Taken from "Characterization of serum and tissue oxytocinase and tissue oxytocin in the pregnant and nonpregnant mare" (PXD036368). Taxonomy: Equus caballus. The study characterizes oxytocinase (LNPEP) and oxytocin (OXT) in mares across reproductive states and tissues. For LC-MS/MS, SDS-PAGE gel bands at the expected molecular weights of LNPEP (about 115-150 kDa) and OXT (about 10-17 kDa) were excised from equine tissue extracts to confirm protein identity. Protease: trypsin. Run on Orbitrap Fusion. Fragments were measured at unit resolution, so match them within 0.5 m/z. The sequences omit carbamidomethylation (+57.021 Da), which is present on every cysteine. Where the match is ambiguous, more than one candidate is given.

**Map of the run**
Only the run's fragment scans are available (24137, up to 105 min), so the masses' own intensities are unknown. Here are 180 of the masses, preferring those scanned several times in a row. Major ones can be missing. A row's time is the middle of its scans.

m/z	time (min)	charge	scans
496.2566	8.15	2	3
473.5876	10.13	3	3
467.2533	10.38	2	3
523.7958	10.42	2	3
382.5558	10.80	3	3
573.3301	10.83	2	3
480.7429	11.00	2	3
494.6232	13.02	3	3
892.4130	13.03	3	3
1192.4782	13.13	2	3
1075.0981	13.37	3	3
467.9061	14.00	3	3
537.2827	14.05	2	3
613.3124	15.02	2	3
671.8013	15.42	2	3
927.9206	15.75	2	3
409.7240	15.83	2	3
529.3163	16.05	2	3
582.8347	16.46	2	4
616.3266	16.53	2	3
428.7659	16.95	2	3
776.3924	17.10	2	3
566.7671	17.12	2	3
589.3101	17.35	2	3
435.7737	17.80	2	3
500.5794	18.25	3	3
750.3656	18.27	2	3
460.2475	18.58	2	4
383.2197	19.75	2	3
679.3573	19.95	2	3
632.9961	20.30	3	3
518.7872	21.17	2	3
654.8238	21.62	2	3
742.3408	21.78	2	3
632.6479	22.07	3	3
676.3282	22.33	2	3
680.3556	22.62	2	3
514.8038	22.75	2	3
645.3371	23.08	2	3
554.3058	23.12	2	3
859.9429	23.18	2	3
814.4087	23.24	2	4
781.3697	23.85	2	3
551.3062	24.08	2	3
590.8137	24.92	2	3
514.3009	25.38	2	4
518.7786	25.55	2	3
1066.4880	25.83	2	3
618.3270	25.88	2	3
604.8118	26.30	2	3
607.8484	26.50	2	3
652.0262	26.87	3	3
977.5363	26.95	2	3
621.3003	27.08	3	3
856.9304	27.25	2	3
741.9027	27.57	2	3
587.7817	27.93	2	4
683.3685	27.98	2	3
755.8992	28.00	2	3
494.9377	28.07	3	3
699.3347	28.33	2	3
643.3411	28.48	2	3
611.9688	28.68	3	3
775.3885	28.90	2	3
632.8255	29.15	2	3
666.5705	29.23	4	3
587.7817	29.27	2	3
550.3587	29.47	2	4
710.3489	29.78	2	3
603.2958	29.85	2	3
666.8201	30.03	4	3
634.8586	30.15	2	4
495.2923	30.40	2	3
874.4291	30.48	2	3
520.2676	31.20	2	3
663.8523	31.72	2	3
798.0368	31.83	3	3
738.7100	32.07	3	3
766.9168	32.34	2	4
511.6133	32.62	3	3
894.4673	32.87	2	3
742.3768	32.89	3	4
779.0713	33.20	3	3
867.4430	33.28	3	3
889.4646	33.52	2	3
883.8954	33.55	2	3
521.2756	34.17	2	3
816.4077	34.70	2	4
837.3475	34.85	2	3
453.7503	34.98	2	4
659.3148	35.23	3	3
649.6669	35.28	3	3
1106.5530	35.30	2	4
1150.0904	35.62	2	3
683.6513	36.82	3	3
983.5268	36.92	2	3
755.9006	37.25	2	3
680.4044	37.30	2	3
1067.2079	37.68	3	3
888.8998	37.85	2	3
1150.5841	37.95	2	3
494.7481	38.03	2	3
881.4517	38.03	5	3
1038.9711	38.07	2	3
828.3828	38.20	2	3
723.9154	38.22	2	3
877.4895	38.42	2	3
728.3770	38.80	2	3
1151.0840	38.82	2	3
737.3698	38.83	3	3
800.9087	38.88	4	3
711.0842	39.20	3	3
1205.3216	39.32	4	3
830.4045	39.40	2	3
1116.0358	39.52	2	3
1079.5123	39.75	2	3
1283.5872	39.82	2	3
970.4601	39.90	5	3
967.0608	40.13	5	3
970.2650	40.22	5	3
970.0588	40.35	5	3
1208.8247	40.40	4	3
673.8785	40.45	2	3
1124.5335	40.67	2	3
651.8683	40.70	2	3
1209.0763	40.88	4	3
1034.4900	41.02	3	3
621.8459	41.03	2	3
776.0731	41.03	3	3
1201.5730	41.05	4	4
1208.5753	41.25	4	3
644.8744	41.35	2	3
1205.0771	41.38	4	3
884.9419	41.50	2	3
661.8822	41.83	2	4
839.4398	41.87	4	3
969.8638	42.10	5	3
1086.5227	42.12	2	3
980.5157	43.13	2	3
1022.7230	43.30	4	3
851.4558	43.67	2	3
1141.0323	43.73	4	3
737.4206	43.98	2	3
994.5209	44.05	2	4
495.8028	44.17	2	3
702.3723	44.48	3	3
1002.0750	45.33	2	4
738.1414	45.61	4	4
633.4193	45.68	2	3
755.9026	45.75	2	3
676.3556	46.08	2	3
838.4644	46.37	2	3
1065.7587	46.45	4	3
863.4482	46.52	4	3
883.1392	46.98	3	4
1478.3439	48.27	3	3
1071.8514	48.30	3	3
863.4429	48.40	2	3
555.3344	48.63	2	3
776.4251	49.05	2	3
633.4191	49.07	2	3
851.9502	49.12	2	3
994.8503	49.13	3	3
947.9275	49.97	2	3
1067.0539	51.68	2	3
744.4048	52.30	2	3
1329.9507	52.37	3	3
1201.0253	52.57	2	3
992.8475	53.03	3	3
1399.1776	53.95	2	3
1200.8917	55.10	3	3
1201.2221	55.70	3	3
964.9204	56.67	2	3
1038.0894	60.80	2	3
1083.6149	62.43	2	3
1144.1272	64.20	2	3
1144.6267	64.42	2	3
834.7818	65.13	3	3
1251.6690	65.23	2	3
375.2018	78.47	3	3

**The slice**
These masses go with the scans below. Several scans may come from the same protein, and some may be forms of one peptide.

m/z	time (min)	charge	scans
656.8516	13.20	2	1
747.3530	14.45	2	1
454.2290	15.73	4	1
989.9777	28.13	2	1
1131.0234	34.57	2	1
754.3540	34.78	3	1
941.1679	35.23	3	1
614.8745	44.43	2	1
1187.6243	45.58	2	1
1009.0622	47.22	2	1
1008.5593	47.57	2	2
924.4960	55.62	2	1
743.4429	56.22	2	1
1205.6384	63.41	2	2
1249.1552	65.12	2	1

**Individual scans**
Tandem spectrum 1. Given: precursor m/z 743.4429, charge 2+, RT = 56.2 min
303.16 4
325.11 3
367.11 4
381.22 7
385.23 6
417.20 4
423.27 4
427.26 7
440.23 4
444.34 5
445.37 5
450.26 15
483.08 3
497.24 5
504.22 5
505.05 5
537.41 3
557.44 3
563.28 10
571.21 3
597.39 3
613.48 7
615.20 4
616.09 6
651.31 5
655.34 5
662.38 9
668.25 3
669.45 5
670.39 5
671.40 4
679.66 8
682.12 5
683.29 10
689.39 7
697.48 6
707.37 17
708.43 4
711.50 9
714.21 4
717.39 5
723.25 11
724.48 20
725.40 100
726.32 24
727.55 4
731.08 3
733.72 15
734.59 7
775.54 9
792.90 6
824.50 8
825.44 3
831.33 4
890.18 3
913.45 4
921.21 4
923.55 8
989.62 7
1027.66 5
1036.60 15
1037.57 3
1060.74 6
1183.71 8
Putative IDs: {"ALQLADVIVLFGAR": "99%"}
From: 2-hydroxyacyl-CoA lyase 1 (HACL1, F6WII8)
What each peak is: 303.16 y3; 450.26 y4; 563.28 y5; 662.38 y6; 775.54 y7; 989.62 y9; 1060.74 y10; 497.24 b5; 711.50 b7; 824.50 b8; 923.55 b9; 1036.60 b10; 1183.71 b11; 825.44 b8 M+1; 1037.57 b10 M+1

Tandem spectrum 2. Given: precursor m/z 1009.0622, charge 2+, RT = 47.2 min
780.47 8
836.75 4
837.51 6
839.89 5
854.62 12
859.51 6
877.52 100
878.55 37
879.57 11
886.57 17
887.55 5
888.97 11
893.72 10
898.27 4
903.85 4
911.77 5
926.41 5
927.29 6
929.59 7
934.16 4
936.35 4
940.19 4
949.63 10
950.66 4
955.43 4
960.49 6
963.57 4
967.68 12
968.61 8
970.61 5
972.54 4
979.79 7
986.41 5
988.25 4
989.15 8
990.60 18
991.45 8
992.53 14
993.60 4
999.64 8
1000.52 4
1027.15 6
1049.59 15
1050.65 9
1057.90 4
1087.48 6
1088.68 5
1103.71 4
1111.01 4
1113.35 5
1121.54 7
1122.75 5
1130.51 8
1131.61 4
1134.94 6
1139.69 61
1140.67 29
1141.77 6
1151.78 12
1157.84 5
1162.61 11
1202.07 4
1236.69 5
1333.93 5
Putative IDs: {"TEVGLLQLLGDPPPPQVSR selected as M+1": "90%"}
From: Collagen alpha-1(XVIII) chain (COL18A1, F6XNR9)
What each peak is: 780.47 y7; 877.52 y8; 992.53 y9; 1049.59 y10; 1162.61 y11; 893.72 y17^2; 854.62 b8; 967.68 b9; 1139.69 b11; 1236.69 b12; 859.51 y8-H2O; 837.51 b8-NH3; 949.63 b9-H2O; 999.64 precursor-H2O^2; 878.55 y8 M+1; 968.61 b9 M+1; 993.60 y9 M+1; 1050.65 y10 M+1; 1140.67 b11 M+1

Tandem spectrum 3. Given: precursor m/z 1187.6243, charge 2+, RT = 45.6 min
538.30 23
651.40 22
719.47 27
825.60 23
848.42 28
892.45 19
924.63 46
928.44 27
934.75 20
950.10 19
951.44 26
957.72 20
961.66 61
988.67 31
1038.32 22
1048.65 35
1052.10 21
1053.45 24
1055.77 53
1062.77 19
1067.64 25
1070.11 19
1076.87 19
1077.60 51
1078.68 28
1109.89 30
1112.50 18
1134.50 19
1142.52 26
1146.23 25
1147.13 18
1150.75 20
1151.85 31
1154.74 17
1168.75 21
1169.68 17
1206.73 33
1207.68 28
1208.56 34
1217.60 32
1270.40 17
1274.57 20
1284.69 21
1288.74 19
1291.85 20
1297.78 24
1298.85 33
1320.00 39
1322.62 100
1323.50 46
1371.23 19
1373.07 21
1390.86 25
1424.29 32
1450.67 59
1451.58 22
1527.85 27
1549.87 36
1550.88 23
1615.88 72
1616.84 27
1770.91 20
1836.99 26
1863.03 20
Putative IDs: {"GVLELSCPQALEGQQLLYVTR": "99%"}
From: Integrin subunit alpha 5 (ITGA5, A0A5F5PIJ7)
What each peak is: 538.30 y4; 651.40 y5; 892.45 y7; 1077.60 y9; 1206.73 y10; 1320.00 y11; 1390.86 y12; 1615.88 y14; 1863.03 y16; 988.67 y17^2; 1053.45 y18^2; 1109.89 y19^2; 1055.77 b10; 1168.75 b11; 1297.78 b12; 1836.99 b17; 1150.75 b11-H2O; 1078.68 y9 M+1; 1169.68 b11 M+1; 1207.68 y10 M+1; 1616.84 y14 M+1

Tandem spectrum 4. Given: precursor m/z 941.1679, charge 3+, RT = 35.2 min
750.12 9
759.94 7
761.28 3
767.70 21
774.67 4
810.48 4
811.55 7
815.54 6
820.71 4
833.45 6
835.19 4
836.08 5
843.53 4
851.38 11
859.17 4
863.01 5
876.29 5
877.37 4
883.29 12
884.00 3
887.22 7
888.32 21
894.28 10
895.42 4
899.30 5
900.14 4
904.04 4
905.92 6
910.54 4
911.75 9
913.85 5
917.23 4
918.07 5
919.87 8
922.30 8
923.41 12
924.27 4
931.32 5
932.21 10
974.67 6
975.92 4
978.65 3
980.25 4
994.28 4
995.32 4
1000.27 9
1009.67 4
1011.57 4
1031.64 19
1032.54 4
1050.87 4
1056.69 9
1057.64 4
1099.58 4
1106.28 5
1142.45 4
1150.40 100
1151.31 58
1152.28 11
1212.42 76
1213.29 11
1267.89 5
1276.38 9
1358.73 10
Putative IDs: {"AAQQPDVLTTGAGIPIGDKLNIM(+15.99)TAGPR": "90%"}
From: Catalase (CAT, F7D854)
What each peak is: 761.28 y7; 750.12 y14^2; 1000.27 y20^2; 1056.69 y21^2; 1212.42 y24^2; 1276.38 y25^2; 851.38 y25^3; 767.70 b16^2

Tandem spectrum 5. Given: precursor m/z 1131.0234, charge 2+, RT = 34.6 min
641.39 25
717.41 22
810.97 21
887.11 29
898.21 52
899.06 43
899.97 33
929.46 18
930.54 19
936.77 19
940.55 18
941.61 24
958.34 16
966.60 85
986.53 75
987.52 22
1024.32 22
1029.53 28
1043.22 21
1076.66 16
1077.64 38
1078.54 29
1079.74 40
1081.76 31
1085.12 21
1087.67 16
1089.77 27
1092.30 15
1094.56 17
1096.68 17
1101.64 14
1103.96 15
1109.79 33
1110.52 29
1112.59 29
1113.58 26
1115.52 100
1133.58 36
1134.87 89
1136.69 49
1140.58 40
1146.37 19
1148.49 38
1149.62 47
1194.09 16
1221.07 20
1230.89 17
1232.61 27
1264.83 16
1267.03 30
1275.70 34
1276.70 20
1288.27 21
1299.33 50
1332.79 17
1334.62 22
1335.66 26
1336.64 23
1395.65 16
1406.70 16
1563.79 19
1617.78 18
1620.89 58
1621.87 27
Putative IDs: {"VDDPDVGPAYVFGPDASGGQAAR": "99%"}
From: Collagen alpha-1(XVIII) chain (COL18A1, F6XNR9)
What each peak is: 717.41 y8; 929.46 y10; 986.53 y11; 1133.58 y12; 1232.61 y13; 1395.65 y14; 1563.79 y16; 1620.89 y17; 810.97 y17^2; 966.60 y20^2; 1024.32 y21^2; 1081.76 y22^2; 641.39 b6; 1029.53 b10; 1275.70 b12; 1332.79 b13; 1110.52 b11-H2O; 987.52 y11 M+1; 1276.70 b12 M+1; 1621.87 y17 M+1

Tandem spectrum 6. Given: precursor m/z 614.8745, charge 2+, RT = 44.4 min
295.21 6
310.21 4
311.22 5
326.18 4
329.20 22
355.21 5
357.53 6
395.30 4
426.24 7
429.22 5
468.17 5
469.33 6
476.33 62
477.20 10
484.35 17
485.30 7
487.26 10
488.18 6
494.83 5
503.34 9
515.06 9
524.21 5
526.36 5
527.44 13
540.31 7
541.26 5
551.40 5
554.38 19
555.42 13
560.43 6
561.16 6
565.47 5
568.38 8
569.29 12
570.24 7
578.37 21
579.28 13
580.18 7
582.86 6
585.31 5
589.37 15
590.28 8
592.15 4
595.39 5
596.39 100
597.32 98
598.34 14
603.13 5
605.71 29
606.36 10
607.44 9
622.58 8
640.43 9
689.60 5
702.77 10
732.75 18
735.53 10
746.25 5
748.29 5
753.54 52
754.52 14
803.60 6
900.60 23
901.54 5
Putative IDs: {"AAVLATLLFPGR": "99%"}
From: Methylthioribulose-1-phosphate dehydratase (APIP, A0A5F5PRB9)
What each peak is: 329.20 y3; 476.33 y4; 589.37 y5; 803.60 y7; 355.21 b4; 426.24 b5; 527.44 b6; 640.43 b7; 753.54 b8; 900.60 b9; 311.22 y3-H2O; 735.53 b8-H2O; 477.20 y4 M+1; 590.28 y5 M+1; 754.52 b8 M+1; 901.54 b9 M+1

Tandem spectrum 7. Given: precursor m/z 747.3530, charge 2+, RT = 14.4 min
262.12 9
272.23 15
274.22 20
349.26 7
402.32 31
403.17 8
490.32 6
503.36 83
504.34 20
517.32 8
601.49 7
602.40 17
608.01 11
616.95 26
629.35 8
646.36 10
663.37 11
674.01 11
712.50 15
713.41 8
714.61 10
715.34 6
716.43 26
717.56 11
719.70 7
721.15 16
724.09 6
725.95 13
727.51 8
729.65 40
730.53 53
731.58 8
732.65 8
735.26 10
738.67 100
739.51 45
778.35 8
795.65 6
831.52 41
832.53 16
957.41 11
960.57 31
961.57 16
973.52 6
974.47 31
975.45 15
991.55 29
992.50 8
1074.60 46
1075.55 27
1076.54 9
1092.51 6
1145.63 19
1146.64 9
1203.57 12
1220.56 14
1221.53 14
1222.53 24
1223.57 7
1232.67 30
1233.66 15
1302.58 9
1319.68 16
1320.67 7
Putative IDs: {"FNSANEDNVTQVR": "99%"}
From: Catalase (CAT, F7D854)
What each peak is: 274.22 y2; 402.32 y3; 503.36 y4; 602.40 y5; 716.43 y6; 831.52 y7; 960.57 y8; 1074.60 y9; 1145.63 y10; 1232.67 y11; 616.95 y11^2; 674.01 y12^2; 262.12 b2; 349.26 b3; 663.37 b6; 778.35 b7; 991.55 b9; 1092.51 b10; 1220.56 b11; 1319.68 b12; 608.01 y11-H2O^2; 517.32 b5-NH3; 646.36 b6-NH3; 973.52 b9-H2O; 974.47 b9-NH3; 1203.57 b11-NH3; 1302.58 b12-NH3; 738.67 precursor-H2O^2; 504.34 y4 M+1; 717.56 y6 M+1; 832.53 y7 M+1; 961.57 y8 M+1; 975.45 b9-NH3 M+1; 992.50 b9 M+1; 1075.55 y9 M+1; 1146.64 y10 M+1; 1233.66 y11 M+1; 1320.67 b12 M+1

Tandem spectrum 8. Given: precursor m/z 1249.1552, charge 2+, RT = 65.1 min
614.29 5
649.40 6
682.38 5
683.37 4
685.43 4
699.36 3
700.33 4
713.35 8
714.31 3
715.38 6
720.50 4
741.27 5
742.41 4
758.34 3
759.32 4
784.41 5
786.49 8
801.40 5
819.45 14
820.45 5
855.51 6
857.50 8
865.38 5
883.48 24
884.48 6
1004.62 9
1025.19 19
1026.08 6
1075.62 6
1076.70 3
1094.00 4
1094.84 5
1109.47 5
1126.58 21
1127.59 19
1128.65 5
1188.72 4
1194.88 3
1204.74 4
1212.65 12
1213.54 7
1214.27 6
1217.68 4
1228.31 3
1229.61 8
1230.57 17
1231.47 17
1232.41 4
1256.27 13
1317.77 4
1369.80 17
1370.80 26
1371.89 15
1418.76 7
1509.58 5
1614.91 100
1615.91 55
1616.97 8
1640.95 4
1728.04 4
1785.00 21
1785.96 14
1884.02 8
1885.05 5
Putative IDs: {"YM(+15.99)FGVVGIPVTEIAFAAQELGIR": "90%"}
From: 2-hydroxyacyl-CoA lyase 1 (HACL1, F6WII8)
What each peak is: 715.38 y6; 786.49 y7; 857.50 y8; 1004.62 y9; 1075.62 y10; 1188.72 y11; 1317.77 y12; 1418.76 y13; 1614.91 y15; 1728.04 y16; 1785.00 y17; 1884.02 y18; 614.29 b5; 713.35 b6; 883.48 b8; 1640.95 b15; 865.38 b8-H2O; 685.43 a6; 714.31 b6 M+1; 884.48 b8 M+1; 1076.70 y10 M+1; 1615.91 y15 M+1; 1785.96 y17 M+1; 1885.05 y18 M+1

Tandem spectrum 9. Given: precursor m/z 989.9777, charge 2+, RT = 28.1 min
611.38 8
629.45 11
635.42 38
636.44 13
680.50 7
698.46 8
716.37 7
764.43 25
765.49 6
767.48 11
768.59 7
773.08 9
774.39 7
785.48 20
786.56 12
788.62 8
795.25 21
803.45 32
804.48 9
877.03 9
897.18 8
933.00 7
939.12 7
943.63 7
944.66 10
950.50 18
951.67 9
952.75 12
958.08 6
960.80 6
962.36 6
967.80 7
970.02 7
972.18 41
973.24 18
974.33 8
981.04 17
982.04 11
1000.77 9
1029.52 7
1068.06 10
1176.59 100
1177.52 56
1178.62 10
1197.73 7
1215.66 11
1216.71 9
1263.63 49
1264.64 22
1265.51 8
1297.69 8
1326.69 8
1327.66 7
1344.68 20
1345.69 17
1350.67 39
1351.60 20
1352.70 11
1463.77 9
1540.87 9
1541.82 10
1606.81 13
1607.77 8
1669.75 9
Putative IDs: {"ILDSSLSSPEGEEPVEYK": "99%"}
From: Integrin subunit alpha 5 (ITGA5, A0A5F5PIJ7)
What each peak is: 635.42 y5; 764.43 y6; 950.50 y8; 1176.59 y10; 1263.63 y11; 1350.67 y12; 1463.77 y13; 877.03 y16^2; 629.45 b6; 716.37 b7; 803.45 b8; 1029.52 b10; 1215.66 b12; 1344.68 b13; 1540.87 b15; 1669.75 b16; 611.38 b6-H2O; 698.46 b7-H2O; 785.48 b8-H2O; 1197.73 b12-H2O; 1326.69 b13-H2O; 981.04 precursor-H2O^2; 636.44 y5 M+1; 765.49 y6 M+1; 786.56 b8-H2O M+1; 804.48 b8 M+1; 951.67 y8 M+1; 1177.52 y10 M+1; 1216.71 b12 M+1; 1264.64 y11 M+1; 1345.69 b13 M+1; 1351.60 y12 M+1; 1541.82 b15 M+1

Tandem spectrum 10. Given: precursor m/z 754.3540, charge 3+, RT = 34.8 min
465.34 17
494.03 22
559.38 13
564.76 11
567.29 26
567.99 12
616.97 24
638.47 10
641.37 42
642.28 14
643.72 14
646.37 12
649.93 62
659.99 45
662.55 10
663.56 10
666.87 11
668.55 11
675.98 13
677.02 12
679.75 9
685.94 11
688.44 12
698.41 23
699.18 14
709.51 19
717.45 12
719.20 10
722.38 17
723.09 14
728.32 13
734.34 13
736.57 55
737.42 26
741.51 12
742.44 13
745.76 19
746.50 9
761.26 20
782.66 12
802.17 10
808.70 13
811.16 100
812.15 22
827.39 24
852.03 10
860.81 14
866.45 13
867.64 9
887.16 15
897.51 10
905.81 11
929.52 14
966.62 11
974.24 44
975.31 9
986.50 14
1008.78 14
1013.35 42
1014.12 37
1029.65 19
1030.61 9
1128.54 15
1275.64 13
Same neutral mass as scan 5, in a different charge state and at about the same time. Recurring here: scan 5's b6, b10, b12, y8, y10, y11, y17^2 and y20^2.
Putative IDs: {"VDDPDVGPAYVFGPDASGGQAAR": "99%"}
From: Collagen alpha-1(XVIII) chain (COL18A1, F6XNR9)
What each peak is: 559.38 y6; 646.37 y7; 717.45 y8; 929.52 y10; 986.50 y11; 494.03 y11^2; 567.29 y12^2; 616.97 y13^2; 734.34 y15^2; 782.66 y16^2; 811.16 y17^2; 860.81 y18^2; 966.62 y20^2; 641.37 b6; 866.45 b9; 1029.65 b10; 1128.54 b11; 564.76 b11^2; 1275.64 b12; 638.47 b12^2; 666.87 b13^2; 808.70 b16^2; 1008.78 b21^2; 698.41 b7 or y14^2; 642.28 b6 M+1; 867.64 b9 M+1; 1030.61 b10 M+1

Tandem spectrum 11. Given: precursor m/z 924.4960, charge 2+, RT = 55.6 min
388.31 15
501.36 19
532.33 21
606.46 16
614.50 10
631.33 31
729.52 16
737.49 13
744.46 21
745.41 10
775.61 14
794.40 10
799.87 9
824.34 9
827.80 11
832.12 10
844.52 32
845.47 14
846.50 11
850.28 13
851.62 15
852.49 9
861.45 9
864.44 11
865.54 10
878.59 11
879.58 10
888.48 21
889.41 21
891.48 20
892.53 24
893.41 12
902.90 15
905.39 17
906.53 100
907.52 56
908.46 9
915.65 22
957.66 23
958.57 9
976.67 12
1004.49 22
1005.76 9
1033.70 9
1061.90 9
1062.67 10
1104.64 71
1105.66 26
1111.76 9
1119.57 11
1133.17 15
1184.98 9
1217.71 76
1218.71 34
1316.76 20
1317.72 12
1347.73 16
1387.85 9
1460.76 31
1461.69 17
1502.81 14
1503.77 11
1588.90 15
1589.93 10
Putative IDs: {"M(+15.99)VVDAVIM(+15.99)LDDLLQLK": "99%"}
From: T-complex protein 1 subunit eta (CCT7, F6XSN2)
What each peak is: 388.31 y3; 501.36 y4; 614.50 y5; 729.52 y6; 844.52 y7; 957.66 y8; 1104.64 y9; 1217.71 y10; 1316.76 y11; 1387.85 y12; 1502.81 y13; 532.33 b5; 631.33 b6; 744.46 b7; 891.48 b8; 1004.49 b9; 1119.57 b10; 1347.73 b12; 1460.76 b13; 1588.90 b14; 915.65 precursor-H2O^2; 745.41 b7 M+1; 845.47 y7 M+1; 958.57 y8 M+1; 1105.66 y9 M+1; 1218.71 y10 M+1; 1317.72 y11 M+1; 1461.69 b13 M+1; 1503.77 y13 M+1; 1589.93 b14 M+1

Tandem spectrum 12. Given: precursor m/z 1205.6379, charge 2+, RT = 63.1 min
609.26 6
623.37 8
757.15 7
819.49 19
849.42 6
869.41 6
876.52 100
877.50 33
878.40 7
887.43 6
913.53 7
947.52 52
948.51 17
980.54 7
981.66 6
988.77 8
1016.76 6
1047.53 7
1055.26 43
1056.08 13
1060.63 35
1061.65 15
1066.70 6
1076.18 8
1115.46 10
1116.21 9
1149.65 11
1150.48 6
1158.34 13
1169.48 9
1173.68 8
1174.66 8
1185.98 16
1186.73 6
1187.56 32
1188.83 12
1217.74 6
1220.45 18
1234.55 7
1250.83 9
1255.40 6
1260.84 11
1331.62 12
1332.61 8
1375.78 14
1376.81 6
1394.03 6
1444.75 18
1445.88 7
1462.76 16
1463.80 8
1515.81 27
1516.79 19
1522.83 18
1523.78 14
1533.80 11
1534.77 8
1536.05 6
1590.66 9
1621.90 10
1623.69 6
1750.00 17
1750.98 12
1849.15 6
Putative IDs: no peptide assigned

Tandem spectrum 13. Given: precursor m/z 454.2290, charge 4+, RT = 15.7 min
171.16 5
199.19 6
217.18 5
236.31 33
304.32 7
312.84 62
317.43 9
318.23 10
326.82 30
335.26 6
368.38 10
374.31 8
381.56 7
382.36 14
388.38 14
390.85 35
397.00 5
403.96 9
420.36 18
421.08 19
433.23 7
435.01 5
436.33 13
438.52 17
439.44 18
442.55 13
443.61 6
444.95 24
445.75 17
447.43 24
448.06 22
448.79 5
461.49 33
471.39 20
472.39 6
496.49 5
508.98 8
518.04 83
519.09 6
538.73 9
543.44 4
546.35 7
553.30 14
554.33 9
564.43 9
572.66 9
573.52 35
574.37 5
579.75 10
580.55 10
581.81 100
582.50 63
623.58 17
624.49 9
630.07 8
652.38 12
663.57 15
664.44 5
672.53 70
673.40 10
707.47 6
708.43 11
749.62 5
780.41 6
Putative IDs: {"DGHQDVQLLHAEPGAAR": "99%"}
From: Collagen alpha-1(XVIII) chain (COL18A1, F6XNR9)
What each peak is: 317.43 y3; 374.31 y4; 471.39 y5; 236.31 y5^2; 461.49 y9^2; 518.04 y10^2; 581.81 y11^2; 553.30 b5; 652.38 b6; 326.82 b6^2; 780.41 b7; 390.85 b7^2; 447.43 b8^2; 572.66 b10^2; 672.53 b12^2; 749.62 b14^2; 663.57 b12-H2O^2; 472.39 y5 M+1

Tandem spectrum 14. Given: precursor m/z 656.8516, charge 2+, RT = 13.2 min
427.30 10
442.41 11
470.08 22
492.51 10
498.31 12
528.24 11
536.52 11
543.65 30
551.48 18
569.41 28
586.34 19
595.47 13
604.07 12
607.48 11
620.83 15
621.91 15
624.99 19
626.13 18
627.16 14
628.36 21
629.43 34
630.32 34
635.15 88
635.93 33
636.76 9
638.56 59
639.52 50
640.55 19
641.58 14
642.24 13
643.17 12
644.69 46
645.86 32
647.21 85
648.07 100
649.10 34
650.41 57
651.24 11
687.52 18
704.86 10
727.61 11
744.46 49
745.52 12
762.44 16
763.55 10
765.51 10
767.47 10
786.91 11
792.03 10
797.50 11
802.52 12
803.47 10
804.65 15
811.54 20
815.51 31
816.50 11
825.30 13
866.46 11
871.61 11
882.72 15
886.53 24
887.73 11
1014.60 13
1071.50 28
Putative IDs: {"VGAAGAAAGTGSGPLR": "99%"}
From: E3 ubiquitin-protein ligase HECTD3 (HECTD3, F6U8N0)
What each peak is: 442.41 y4; 586.34 y6; 687.52 y7; 744.46 y8; 815.51 y9; 886.53 y10; 1014.60 y12; 607.48 y15^2; 427.30 b6; 498.31 b7; 797.50 y9-H2O; 648.07 precursor-H2O^2; 745.52 y8 M+1; 816.50 y9 M+1

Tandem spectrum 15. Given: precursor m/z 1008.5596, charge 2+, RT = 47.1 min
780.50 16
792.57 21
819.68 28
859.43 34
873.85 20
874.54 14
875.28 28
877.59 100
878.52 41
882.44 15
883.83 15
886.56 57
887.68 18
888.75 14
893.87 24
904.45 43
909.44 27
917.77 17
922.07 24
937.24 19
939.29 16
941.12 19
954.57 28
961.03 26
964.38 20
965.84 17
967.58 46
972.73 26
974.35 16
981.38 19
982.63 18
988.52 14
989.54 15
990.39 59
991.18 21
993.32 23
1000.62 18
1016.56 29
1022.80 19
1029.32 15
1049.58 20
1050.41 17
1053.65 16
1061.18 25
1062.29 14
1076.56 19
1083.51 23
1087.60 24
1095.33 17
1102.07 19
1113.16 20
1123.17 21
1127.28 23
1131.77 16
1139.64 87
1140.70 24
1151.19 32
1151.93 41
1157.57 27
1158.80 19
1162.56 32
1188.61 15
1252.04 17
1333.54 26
Putative IDs: {"TEVGLLQLLGDPPPPQVSR": "90%"}
From: Collagen alpha-1(XVIII) chain (COL18A1, F6XNR9)
What each peak is: 780.50 y7; 877.59 y8; 1049.58 y10; 1162.56 y11; 967.58 b9; 1139.64 b11; 878.52 y8 M+1; 1140.70 b11 M+1

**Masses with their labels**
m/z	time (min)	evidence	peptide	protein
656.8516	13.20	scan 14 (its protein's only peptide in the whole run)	VGAAGAAAGTGSGPLR	HECTD3 (rests on one peptide)
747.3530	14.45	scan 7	FNSANEDNVTQVR	CAT
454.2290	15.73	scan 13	DGHQDVQLLHAEPGAAR	COL18A1
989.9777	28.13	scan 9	ILDSSLSSPEGEEPVEYK	ITGA5
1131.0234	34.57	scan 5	VDDPDVGPAYVFGPDASGGQAAR	COL18A1
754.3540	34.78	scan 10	VDDPDVGPAYVFGPDASGGQAAR	COL18A1
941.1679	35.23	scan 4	AAQQPDVLTTGAGIPIGDKLNIM(+15.99)TAGPR	CAT
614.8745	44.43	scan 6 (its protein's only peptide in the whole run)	AAVLATLLFPGR	APIP (rests on one peptide)
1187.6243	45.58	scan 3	GVLELSCPQALEGQQLLYVTR	ITGA5
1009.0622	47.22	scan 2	TEVGLLQLLGDPPPPQVSR selected as M+1	COL18A1
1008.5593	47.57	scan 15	TEVGLLQLLGDPPPPQVSR	COL18A1
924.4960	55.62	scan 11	M(+15.99)VVDAVIM(+15.99)LDDLLQLK	CCT7
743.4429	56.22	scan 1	ALQLADVIVLFGAR	HACL1
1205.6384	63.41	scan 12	unlabelled	-
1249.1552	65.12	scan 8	YM(+15.99)FGVVGIPVTEIAFAAQELGIR	HACL1

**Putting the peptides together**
- Scans 1 and 8: 2 peptides of 2-hydroxyacyl-CoA lyase 1 (HACL1, F6WII8). These scans cover residues 34-56 and 272-285 of its 594 residues.
- Scans 2, 5, 10, 13 and 15: 3 peptides of Collagen alpha-1(XVIII) chain (COL18A1, F6XNR9). These scans cover residues 464-505 and 554-570 of its 1753 residues.
- Scans 3 and 9: 2 peptides of Integrin subunit alpha 5 (ITGA5, A0A5F5PIJ7). These scans cover residues 125-142 and 848-868 of its 1046 residues.
- Scans 4 and 7: 2 peptides of Catalase (CAT, F7D854). These scans cover residues 56-83 and 468-480 of its 563 residues.